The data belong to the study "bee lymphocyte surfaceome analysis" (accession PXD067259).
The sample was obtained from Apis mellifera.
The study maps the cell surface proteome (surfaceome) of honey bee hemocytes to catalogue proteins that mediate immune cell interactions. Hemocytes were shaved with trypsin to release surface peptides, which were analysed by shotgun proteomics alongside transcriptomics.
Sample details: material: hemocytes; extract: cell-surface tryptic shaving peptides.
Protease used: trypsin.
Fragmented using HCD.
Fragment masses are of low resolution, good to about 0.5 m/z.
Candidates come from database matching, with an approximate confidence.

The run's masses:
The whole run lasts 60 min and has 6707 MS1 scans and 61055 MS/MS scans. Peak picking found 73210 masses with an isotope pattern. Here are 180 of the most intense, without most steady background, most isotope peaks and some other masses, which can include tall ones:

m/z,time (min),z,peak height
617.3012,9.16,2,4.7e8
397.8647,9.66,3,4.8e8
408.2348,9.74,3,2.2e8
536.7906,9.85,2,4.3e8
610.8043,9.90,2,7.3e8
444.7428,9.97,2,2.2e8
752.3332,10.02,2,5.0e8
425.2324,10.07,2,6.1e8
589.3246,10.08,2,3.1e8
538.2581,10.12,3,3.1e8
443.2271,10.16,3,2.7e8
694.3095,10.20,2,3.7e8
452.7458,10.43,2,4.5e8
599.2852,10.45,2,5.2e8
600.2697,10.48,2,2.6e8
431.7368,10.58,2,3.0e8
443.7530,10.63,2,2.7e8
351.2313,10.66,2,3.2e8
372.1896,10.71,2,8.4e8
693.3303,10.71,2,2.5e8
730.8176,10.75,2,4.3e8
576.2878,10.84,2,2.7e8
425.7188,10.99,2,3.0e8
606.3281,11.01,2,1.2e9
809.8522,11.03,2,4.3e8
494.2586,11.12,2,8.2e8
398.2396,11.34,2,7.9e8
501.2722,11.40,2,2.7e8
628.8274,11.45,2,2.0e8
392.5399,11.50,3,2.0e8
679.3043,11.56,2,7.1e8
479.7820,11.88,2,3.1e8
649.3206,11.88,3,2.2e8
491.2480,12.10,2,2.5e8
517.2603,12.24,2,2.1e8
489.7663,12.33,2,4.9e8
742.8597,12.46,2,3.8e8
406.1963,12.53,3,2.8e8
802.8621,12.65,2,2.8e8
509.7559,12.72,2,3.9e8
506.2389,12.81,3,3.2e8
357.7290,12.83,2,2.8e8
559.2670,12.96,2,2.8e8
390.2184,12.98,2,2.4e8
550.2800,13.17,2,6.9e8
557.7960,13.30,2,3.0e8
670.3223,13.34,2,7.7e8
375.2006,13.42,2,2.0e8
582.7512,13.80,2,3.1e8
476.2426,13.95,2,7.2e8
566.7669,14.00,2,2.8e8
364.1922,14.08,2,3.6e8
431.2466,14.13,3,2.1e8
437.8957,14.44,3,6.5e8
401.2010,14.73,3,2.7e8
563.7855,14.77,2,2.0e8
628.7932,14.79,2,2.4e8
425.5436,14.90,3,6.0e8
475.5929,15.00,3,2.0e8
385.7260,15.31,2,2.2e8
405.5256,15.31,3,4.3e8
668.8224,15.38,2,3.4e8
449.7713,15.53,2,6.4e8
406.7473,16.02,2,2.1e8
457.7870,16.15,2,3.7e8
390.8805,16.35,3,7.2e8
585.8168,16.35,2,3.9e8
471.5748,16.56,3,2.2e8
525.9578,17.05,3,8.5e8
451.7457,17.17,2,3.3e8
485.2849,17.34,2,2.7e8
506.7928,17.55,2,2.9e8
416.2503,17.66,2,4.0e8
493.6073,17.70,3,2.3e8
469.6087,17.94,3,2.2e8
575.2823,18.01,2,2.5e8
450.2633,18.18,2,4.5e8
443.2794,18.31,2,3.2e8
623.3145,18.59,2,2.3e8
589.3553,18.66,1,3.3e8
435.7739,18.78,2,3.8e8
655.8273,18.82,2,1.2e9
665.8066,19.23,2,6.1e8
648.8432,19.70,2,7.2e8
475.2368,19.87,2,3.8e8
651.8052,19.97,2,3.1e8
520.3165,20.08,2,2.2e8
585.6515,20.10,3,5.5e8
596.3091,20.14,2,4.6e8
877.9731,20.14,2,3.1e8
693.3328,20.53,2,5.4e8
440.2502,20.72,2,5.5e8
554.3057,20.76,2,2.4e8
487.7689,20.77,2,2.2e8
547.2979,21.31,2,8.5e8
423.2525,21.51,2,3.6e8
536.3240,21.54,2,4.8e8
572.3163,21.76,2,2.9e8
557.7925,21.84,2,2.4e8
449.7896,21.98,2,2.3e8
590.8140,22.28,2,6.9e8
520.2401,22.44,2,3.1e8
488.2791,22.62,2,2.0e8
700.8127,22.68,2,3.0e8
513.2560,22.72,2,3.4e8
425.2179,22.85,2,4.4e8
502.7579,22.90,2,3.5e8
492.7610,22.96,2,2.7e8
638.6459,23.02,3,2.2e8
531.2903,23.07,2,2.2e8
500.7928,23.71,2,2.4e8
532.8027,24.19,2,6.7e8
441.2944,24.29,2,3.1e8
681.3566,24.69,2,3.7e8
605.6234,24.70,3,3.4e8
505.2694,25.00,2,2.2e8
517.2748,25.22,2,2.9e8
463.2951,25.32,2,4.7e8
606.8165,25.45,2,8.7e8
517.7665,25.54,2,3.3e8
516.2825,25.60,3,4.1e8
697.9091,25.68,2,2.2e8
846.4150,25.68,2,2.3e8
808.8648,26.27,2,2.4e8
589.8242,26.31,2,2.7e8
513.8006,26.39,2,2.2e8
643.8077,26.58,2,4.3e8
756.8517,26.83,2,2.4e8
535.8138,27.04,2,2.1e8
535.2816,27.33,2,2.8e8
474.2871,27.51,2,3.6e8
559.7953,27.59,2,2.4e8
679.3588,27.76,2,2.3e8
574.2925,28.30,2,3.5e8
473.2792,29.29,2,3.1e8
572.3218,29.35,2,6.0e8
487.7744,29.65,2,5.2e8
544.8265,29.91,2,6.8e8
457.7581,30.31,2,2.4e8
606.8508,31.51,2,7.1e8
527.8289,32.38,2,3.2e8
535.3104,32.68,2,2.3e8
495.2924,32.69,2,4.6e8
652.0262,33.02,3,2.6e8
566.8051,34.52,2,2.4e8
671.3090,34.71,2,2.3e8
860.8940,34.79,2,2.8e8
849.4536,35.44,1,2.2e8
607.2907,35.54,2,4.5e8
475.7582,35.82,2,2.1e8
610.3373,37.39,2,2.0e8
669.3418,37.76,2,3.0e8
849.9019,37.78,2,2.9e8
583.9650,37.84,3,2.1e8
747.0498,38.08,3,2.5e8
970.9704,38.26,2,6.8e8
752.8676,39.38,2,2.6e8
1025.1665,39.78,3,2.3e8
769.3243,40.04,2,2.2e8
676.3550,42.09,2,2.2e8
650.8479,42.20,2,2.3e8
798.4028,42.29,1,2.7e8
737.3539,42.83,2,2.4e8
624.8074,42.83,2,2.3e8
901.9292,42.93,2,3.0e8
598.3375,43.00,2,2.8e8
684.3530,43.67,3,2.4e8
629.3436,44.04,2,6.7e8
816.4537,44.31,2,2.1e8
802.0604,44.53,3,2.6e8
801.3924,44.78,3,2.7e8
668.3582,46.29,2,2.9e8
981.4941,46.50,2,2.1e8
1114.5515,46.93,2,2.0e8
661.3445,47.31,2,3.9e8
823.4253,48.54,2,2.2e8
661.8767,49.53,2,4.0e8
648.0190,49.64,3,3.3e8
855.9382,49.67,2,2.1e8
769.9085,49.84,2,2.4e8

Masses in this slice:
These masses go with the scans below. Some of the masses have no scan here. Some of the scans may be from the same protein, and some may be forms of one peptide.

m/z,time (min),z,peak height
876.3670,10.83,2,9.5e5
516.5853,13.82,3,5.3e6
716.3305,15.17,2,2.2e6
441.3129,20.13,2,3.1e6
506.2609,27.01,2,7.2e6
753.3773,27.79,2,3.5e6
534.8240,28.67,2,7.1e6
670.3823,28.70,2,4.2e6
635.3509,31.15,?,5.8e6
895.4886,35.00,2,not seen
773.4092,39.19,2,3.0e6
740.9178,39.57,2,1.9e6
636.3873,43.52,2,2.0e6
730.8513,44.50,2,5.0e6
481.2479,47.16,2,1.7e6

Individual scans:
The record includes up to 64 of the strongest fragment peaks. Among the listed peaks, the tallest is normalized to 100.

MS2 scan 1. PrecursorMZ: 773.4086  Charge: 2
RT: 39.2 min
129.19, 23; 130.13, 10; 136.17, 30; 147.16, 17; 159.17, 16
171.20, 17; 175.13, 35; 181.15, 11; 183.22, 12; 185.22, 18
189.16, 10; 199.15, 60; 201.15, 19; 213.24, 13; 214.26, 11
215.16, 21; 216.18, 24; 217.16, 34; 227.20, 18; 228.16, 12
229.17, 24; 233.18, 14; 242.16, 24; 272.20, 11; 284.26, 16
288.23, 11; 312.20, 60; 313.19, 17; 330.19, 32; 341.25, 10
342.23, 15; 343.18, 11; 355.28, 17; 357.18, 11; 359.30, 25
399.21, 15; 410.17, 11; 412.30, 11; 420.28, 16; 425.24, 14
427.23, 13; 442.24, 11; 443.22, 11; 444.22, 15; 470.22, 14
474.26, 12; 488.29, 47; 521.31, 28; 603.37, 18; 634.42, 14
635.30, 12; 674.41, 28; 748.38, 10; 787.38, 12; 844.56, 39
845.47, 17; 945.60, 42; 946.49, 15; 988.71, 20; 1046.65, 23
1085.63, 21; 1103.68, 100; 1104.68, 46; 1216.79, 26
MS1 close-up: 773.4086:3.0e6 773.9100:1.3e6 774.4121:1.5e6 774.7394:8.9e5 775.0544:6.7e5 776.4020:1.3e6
Top candidate: ESLLGTTGLADEALR, probability 99%
From: Neurotactin (LOC408447, A0A7M7M5I8)
Matched peaks:
1103.68: y(11)
312.20: b(3)-18
199.15: b(2)-18
488.29: y(4)
1104.68: y(11) isotope
945.60: y(9)
844.56: y(8)
175.13: y(1)
217.16: b(2)
330.19: b(3)
674.41: y(6)
1216.79: y(12)
359.30: y(3)
1046.65: y(10)
1085.63: y(11)-18
603.37: y(5)
845.47: y(8) isotope
946.49: y(9) isotope
425.24: b(4)-18
787.38: y(7)
288.23: y(2)
443.22: b(4)
189.16: a(2)
341.25: y(3)-18

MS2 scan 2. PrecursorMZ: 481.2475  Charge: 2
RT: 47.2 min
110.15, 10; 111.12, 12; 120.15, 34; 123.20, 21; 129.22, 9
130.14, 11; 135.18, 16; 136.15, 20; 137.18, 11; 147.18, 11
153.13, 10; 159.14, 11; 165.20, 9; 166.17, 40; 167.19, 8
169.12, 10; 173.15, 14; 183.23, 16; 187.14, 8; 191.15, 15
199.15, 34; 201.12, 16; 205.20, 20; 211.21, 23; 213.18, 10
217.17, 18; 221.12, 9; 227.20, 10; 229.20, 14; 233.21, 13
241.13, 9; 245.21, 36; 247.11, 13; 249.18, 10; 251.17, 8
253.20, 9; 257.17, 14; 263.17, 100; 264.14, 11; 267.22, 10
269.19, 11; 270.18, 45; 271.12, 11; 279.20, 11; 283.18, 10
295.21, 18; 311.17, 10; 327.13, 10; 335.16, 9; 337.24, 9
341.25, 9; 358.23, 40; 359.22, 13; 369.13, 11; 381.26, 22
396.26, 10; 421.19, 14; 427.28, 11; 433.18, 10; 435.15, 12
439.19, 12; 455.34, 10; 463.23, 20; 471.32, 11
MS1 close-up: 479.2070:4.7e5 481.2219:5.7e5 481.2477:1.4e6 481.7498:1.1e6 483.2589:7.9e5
Top candidate: IPFLPMPM(+15.99), probability 90%; IPFLPM(+15.99)PM, probability 5%
From: 2-hydroxyacyl-CoA lyase (LOC552738, A0A7M6UX09)
Matched peaks (best match):
263.17: y(2)
166.17: y(1)
358.23: b(3)
245.21: y(2)-18
120.15: immonium F
211.21: b(2)
183.23: a(2)
359.22: b(3) isotope
471.32: b(4)

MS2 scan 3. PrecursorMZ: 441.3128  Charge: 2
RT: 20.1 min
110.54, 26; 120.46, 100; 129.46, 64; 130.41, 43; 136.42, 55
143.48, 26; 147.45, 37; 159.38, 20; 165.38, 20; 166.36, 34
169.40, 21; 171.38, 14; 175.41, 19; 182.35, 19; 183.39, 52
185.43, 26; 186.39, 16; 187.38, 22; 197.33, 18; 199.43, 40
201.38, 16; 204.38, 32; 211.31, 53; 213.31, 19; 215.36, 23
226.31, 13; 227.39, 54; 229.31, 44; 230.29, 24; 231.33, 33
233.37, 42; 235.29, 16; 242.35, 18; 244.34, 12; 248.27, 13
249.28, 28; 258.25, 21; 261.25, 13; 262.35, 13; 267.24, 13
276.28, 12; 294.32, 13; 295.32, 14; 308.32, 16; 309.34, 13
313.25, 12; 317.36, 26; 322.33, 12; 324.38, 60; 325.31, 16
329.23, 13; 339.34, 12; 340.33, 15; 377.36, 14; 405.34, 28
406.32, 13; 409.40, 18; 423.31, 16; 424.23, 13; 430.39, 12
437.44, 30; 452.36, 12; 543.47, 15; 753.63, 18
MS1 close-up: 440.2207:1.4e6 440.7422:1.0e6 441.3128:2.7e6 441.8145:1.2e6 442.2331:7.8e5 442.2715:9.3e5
Top candidate: KPLLIIGK, probability 90%
From: 2-hydroxyacyl-CoA lyase (LOC552738, A0A7M6UX09)
Matched peaks:
147.45: y(1)
204.38: y(2)
317.36: y(3)
753.63: y(7)
543.47: y(5)
226.31: b(2)
430.39: y(4)
452.36: b(4)
322.33: b(3)-17
339.34: b(3)

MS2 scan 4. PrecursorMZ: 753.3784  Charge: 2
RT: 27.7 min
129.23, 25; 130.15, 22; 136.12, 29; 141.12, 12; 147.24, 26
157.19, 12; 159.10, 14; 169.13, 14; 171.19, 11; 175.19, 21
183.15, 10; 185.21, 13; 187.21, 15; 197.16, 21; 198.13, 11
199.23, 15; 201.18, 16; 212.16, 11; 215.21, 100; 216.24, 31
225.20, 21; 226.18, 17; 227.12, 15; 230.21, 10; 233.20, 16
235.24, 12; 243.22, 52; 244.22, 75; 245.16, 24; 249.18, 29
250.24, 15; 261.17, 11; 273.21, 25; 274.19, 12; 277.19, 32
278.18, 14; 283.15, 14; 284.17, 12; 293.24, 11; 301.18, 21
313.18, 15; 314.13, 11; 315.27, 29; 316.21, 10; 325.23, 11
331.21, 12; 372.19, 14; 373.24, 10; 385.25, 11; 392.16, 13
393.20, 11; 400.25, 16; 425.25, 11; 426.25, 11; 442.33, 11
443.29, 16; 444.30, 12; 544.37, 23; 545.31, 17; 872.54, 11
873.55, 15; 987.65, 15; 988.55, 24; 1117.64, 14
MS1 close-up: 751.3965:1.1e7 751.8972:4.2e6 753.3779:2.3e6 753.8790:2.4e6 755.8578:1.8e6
Top candidate: ELFEDSQLTQAPK, probability 99%
From: ATPase family AAA domain-containing protein 1-B (411858, A0A7M7TFE4)
Matched peaks:
215.21: a(2)
244.22: y(2)
243.22: b(2)
315.27: y(3)
147.24: y(1)
129.23: y(1)-18
544.37: y(5)
225.20: b(2)-18
443.29: y(4)
987.65: y(9)
372.19: b(3)-18
426.25: y(4)-17
872.54: y(8)

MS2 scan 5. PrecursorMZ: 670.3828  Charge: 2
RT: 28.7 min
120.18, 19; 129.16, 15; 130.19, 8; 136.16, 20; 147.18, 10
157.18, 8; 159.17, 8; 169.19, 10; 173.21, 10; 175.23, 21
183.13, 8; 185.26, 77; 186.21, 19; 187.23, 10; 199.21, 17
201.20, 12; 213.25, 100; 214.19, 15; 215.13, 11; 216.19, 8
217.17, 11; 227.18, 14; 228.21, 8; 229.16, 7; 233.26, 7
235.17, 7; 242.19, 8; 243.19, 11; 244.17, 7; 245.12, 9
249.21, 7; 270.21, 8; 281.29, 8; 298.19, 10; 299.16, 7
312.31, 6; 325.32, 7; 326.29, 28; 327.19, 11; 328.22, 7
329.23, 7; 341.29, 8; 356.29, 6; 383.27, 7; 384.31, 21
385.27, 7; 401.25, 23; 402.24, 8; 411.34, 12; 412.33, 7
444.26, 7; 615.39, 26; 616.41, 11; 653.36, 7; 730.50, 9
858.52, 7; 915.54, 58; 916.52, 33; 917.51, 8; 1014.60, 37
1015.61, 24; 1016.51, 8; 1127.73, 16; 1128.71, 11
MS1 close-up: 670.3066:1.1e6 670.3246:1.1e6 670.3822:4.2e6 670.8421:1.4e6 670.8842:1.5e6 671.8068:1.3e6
Top candidate: VLIVGQDTLPER, probability 99%
From: Neurotactin (LOC408447, A0A7M7M5I8)
Matched peaks:
213.25: b(2)
185.26: a(2)
915.54: y(8)
1014.60: y(9)
916.52: y(8) isotope
326.29: b(3)
615.39: y(5)
1015.61: y(9) isotope
401.25: y(3)
384.31: y(3)-17
175.23: y(1)
1127.73: y(10)
1128.71: y(10) isotope
616.41: y(5) isotope
298.19: a(3)
730.50: y(6)
402.24: y(3) isotope
157.18: y(1)-18
385.27: y(3)-17 isotope
858.52: y(7)
383.27: y(3)-18

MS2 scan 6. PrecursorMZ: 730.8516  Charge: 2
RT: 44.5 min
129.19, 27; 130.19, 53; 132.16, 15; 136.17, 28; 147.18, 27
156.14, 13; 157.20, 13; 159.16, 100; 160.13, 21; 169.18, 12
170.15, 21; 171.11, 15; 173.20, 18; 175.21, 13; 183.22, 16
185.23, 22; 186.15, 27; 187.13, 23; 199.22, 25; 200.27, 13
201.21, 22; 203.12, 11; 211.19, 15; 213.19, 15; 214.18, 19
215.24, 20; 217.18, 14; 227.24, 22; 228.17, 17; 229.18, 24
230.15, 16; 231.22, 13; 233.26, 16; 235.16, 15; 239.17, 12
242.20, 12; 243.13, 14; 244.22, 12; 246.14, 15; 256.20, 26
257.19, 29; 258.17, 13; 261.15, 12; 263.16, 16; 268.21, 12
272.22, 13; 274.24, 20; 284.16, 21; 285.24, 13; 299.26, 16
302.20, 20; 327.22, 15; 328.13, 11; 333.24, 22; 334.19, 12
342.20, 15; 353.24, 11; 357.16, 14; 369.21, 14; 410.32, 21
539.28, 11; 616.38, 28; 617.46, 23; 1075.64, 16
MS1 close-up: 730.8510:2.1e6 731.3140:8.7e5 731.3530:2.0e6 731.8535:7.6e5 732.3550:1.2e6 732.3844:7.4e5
Top candidate: WSITENNPWWK, probability 99%
From: 2-hydroxyacyl-CoA lyase (LOC552738, A0A7M6UX09)
Matched peaks:
130.19: y(1)-17
616.38: y(4)
147.18: y(1)
129.19: y(1)-18
256.20: b(2)-18
333.24: y(2)
274.24: b(2)
246.14: a(2)
369.21: b(3)-18

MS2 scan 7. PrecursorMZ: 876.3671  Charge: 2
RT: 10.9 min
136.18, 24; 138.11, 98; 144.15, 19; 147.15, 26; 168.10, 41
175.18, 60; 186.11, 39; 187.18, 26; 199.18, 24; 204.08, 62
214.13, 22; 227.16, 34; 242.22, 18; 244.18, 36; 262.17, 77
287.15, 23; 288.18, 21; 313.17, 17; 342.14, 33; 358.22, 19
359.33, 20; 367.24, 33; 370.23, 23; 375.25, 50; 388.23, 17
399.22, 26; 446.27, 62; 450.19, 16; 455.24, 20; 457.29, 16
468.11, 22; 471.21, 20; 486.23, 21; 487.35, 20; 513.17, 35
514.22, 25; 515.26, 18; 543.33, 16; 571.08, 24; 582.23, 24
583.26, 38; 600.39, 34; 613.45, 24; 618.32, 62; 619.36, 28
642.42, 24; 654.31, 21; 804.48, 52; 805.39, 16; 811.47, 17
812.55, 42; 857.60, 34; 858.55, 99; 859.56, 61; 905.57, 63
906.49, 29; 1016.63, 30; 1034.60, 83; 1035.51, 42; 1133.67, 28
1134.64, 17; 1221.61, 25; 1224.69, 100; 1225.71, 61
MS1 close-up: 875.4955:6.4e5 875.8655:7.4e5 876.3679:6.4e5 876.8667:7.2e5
Top candidate: EDDGNSVETGEGDAIDK via the M+1 peak, probability 99%
From: Neurotactin (LOC408447, A0A7M7M5I8)
Matched peaks:
1034.60: y(10)
262.17: y(2)
905.57: y(9)
618.32: y(6) or b(6)
446.27: y(4)
804.48: y(8)
375.25: y(3)
1035.51: y(10) isotope
513.17: b(5)-18
227.16: b(2)-18
600.39: b(6)-18 or y(6)-18
342.14: b(3)-18
906.49: y(9) isotope
1133.67: y(11)
147.15: y(1)
399.22: b(4)-18
358.22: y(3)-17
1134.64: y(11) isotope
811.47: y(16)^2
543.33: y(5)-18
805.39: y(8) isotope

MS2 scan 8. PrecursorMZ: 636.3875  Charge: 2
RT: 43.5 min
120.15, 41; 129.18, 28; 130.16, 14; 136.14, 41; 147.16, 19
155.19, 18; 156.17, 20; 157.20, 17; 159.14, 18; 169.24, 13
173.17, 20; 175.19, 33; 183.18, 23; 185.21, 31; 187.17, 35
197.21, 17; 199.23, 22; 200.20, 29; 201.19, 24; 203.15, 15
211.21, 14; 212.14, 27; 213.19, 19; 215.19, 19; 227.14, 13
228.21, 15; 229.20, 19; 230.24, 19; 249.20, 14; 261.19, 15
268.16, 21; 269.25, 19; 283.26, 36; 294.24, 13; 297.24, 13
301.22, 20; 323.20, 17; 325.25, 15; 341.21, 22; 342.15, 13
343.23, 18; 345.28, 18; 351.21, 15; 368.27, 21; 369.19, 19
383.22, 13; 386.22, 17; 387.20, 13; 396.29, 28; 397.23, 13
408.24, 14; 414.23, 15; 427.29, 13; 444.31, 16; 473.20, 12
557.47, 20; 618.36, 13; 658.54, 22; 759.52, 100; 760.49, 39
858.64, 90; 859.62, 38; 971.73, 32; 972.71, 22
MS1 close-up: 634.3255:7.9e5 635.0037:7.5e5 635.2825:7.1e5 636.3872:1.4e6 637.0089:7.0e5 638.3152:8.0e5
Top candidate: AGATLVTTLVGIR, probability 99%
From: Neurotactin (LOC408447, A0A7M7M5I8)
Matched peaks:
759.52: y(7)
858.64: y(8)
760.49: y(7) isotope
859.62: y(8) isotope
283.26: b(4)-18
175.19: y(1)
971.73: y(9)
200.20: b(3)
396.29: b(5)-18
129.18: b(2)
972.71: y(9) isotope
658.54: y(6)
557.47: y(5)
301.22: b(4)
345.28: y(3)
444.31: y(4)
414.23: b(5)

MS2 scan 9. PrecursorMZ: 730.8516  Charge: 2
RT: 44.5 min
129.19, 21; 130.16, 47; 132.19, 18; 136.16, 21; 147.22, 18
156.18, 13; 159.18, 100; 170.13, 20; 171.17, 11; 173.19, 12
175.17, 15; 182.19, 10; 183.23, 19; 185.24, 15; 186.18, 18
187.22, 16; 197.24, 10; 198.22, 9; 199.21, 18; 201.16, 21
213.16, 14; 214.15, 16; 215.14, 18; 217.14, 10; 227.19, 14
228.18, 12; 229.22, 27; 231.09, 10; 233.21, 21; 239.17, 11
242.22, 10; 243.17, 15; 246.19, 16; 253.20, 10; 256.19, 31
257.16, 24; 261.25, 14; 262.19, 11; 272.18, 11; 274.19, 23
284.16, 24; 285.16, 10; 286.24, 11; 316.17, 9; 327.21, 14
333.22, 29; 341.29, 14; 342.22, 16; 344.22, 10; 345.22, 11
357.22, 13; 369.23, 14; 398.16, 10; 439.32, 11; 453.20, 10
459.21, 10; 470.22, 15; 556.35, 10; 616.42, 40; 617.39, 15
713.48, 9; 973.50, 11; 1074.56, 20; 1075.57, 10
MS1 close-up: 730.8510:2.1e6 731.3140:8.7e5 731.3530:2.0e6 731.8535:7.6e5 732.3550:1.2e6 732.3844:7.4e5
Same precursor as scan 6 and at about the same time. The peaks in common include that scan's b(2), y(1), y(2) and y(4).
Top candidate: WSITENNPWWK, probability 99%
From: 2-hydroxyacyl-CoA lyase (LOC552738, A0A7M6UX09)
Matched peaks:
130.16: y(1)-17
616.42: y(4)
256.19: b(2)-18
333.22: y(2)
274.19: b(2)
129.19: y(1)-18
1074.56: y(8)
147.22: y(1)
246.19: a(2)
470.22: b(4)-18
369.23: b(3)-18
973.50: y(7)
1075.57: y(8) isotope
713.48: b(6)-18 or y(5)-17

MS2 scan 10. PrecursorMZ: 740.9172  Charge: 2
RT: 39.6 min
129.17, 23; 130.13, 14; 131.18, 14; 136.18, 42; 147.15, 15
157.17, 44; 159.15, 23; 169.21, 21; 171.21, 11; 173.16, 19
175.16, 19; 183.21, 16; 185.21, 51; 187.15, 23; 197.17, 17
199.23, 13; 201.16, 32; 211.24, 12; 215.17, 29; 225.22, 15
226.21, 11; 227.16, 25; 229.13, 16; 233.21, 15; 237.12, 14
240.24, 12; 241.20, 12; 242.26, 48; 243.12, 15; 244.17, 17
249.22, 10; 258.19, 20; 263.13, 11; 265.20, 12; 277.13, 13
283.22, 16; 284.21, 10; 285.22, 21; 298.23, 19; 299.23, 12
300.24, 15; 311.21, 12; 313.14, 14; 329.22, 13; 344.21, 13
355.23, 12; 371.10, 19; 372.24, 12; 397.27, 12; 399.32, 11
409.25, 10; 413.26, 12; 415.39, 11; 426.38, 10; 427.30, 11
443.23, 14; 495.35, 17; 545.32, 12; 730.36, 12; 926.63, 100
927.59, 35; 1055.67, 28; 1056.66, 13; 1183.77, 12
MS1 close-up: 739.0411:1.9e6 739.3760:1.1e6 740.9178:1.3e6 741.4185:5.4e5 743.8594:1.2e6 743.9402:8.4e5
Top candidate: AILQEPVGQIWAR, probability 99%
From: Neurotactin (LOC408447, A0A7M7M5I8)
Matched peaks:
926.63: y(8)
185.21: b(2)
157.17: a(2)
927.59: y(8) isotope
1055.67: y(9)
159.15: immonium W
298.23: b(3)
175.16: y(1)
1056.66: y(9) isotope
1183.77: y(10)
545.32: y(4)
730.36: y(6)
409.25: b(4)-17
426.38: b(4)

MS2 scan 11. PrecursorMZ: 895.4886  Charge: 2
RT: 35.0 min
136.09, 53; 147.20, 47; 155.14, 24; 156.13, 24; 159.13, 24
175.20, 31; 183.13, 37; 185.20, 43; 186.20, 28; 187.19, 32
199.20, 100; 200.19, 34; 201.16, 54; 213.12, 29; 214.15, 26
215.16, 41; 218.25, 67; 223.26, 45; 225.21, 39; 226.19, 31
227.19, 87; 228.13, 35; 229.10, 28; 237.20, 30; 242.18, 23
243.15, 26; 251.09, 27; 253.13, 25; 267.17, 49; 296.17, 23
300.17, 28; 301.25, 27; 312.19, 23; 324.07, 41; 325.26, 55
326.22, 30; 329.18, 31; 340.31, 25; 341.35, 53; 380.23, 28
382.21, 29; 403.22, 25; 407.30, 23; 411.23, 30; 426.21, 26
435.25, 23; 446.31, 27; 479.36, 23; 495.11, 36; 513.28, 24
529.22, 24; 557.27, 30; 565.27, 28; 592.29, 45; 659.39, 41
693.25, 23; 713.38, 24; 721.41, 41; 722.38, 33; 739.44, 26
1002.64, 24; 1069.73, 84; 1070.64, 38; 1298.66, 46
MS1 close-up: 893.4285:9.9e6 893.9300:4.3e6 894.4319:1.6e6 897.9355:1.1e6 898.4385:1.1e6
Top candidate: LILDHEPIAENVDIAK, probability 99%
From: ATPase family AAA domain-containing protein 1-B (411858, A0A7M7TFE4)
Matched peaks:
199.20: a(2)
227.19: b(2)
1069.73: y(10)
218.25: y(2)
147.20: y(1)
592.29: b(5)
721.41: b(6)
659.39: y(6)
1070.64: y(10) isotope
446.31: y(4)
340.31: b(3)
1002.64: b(9)
312.19: a(3)

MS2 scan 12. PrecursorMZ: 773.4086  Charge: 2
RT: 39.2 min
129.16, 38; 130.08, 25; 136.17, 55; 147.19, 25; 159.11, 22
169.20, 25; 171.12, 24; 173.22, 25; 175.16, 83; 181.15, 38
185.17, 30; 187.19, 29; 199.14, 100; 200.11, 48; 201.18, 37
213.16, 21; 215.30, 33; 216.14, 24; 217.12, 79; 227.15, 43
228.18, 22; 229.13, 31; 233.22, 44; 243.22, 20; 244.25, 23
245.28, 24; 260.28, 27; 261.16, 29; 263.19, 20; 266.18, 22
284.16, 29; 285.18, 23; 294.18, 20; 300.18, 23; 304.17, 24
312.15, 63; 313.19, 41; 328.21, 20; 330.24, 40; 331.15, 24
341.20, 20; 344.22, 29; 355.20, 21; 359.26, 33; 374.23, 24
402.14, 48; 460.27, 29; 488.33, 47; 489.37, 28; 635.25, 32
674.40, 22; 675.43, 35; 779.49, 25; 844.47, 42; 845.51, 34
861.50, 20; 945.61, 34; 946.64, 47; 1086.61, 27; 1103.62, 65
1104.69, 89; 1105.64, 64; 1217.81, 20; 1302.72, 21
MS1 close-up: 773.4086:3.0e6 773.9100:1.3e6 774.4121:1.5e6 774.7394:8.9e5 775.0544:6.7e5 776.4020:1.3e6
Same precursor as scan 1 and at about the same time. Recurring here: scan 1's b(3), y(1), y(3), y(4), y(6), y(8), y(9) and y(11).
Top candidate: ESLLGTTGLADEALR, probability 99%
From: Neurotactin (LOC408447, A0A7M7M5I8)
Matched peaks:
199.14: b(2)-18
175.16: y(1)
217.12: b(2)
1103.62: y(11)
312.15: b(3)-18
488.33: y(4)
844.47: y(8)
330.24: b(3)
945.61: y(9)
359.26: y(3)
1086.61: y(11)-17
674.40: y(6)
341.20: y(3)-18

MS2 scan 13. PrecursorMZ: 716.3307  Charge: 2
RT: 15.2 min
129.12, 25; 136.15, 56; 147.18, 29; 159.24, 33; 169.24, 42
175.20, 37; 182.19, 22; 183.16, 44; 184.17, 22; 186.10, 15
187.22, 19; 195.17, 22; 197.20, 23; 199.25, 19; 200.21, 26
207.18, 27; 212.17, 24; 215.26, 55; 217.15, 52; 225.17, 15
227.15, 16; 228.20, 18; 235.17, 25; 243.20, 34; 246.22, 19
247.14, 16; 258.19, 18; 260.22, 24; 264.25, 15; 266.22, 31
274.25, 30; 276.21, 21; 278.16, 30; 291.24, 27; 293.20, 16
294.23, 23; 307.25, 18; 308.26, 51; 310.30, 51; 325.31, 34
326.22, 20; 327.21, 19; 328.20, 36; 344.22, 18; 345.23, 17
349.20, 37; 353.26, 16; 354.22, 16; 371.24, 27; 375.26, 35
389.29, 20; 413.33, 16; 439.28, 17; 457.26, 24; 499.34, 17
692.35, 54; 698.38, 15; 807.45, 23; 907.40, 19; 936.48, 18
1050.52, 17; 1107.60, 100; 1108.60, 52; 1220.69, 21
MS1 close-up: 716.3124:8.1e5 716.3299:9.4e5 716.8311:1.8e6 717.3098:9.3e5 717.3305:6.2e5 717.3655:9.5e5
Top candidate: NPIGNEDGMETVR, probability 99%
From: Neurotactin (LOC408447, A0A7M7M5I8)
Matched peaks:
1107.60: y(10)
692.35: y(6)
1108.60: y(10) isotope
308.26: b(3)-17
175.20: y(1)
375.26: y(3)
325.31: b(3)
274.25: y(2)
212.17: b(2)
807.45: y(7)
195.17: b(2)-17
1220.69: y(11)
307.25: b(3)-18
936.48: y(8)
1050.52: y(9)
354.22: a(4)

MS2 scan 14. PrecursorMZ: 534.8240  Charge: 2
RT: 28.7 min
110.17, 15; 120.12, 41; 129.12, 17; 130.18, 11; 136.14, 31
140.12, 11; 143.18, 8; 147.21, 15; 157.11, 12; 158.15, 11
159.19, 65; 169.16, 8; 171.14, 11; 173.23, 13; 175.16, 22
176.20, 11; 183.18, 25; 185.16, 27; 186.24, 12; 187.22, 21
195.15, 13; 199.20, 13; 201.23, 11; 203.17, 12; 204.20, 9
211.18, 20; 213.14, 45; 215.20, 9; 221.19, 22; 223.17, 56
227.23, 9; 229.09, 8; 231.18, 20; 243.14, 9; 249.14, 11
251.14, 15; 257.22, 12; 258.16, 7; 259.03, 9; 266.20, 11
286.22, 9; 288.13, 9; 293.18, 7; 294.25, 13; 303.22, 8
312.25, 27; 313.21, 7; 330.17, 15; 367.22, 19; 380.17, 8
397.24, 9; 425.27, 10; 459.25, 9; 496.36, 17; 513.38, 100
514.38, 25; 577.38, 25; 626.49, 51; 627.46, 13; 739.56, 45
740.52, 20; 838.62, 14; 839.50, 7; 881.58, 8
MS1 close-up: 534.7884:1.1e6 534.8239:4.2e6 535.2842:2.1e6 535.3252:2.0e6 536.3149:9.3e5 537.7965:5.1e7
Top candidate: ETVILPIQR, probability 99%
From: ATPase family AAA domain-containing protein 1-B (411858, A0A7M7TFE4)
Matched peaks:
513.38: y(4)
626.49: y(5)
739.56: y(6)
213.14: b(2)-18
312.25: b(3)-18
514.38: y(4) isotope
175.16: y(1)
231.18: b(2)
740.52: y(6) isotope
496.36: y(4)-17
330.17: b(3)
838.62: y(7)
627.46: y(5) isotope
257.22: y(4)^2
203.17: a(2)
425.27: b(4)-18
286.22: y(2)-17
303.22: y(2)
839.50: y(7) isotope

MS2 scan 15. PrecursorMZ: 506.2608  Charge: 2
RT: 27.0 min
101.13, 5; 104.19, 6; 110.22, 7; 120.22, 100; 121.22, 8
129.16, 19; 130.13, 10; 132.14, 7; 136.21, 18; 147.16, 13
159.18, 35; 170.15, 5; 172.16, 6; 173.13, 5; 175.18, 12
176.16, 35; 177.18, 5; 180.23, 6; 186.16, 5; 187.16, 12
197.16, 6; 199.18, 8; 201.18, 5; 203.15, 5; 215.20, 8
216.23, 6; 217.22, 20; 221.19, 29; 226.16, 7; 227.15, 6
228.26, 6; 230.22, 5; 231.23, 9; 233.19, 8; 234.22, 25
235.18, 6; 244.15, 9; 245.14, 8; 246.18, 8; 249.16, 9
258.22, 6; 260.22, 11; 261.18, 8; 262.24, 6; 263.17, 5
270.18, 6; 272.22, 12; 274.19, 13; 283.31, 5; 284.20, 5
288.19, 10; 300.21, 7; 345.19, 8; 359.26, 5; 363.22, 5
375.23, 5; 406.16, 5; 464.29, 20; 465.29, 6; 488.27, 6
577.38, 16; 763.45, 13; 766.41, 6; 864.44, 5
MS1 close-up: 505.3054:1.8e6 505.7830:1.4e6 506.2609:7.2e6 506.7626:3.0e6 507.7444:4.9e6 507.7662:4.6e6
Top candidate: FTWLTESK, probability 99%
From: 2-hydroxyacyl-CoA lyase (LOC552738, A0A7M6UX09)
Matched peaks:
159.18: immonium W
221.19: a(2)
234.22: y(2)
464.29: y(4)
217.22: y(2)-17
129.16: y(1)-18
577.38: y(5)
763.45: y(6)
147.16: y(1)
249.16: b(2)
231.23: b(2)-18
345.19: y(3)-18
465.29: y(4) isotope
363.22: y(3)
864.44: y(7)

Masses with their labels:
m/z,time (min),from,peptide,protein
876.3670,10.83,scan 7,EDDGNSVETGEGDAIDK via the M+1 peak,Neurotactin (A0A7M7M5I8)
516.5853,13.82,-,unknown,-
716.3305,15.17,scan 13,NPIGNEDGMETVR,Neurotactin (A0A7M7M5I8)
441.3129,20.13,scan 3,KPLLIIGK,2-hydroxyacyl-CoA lyase (A0A7M6UX09)
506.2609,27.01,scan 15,FTWLTESK,2-hydroxyacyl-CoA lyase (A0A7M6UX09)
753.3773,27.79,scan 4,ELFEDSQLTQAPK,ATPase family AAA domain-containing protein 1-B (A0A7M7TFE4)
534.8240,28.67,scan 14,ETVILPIQR,ATPase family AAA domain-containing protein 1-B (A0A7M7TFE4)
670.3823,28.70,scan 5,VLIVGQDTLPER,Neurotactin (A0A7M7M5I8)
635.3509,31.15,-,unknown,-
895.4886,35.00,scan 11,LILDHEPIAENVDIAK,ATPase family AAA domain-containing protein 1-B (A0A7M7TFE4)
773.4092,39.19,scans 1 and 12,ESLLGTTGLADEALR,Neurotactin (A0A7M7M5I8)
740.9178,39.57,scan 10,AILQEPVGQIWAR,Neurotactin (A0A7M7M5I8)
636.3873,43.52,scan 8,AGATLVTTLVGIR,Neurotactin (A0A7M7M5I8)
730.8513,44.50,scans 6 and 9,WSITENNPWWK,2-hydroxyacyl-CoA lyase (A0A7M6UX09)
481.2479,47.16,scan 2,IPFLPMPM(+15.99) (site uncertain),2-hydroxyacyl-CoA lyase (A0A7M6UX09)

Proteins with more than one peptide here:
- Scans 1, 5, 7, 8, 10, 12 and 13: 6 peptides of Neurotactin (LOC408447, A0A7M7M5I8). These scans cover residues 72-88, 164-176, 430-442, 531-543, 582-596 and 692-703 of its 724 residues.
- Scans 2, 3, 6, 9 and 15: 4 peptides of 2-hydroxyacyl-CoA lyase (LOC552738, A0A7M6UX09). These scans cover residues 203-210, 230-237, 329-339 and 558-565 of its 566 residues.
- Scans 4, 11 and 14: 3 peptides of ATPase family AAA domain-containing protein 1-B (411858, A0A7M7TFE4). These scans cover residues 111-119, 121-133 and 277-292 of its 376 residues.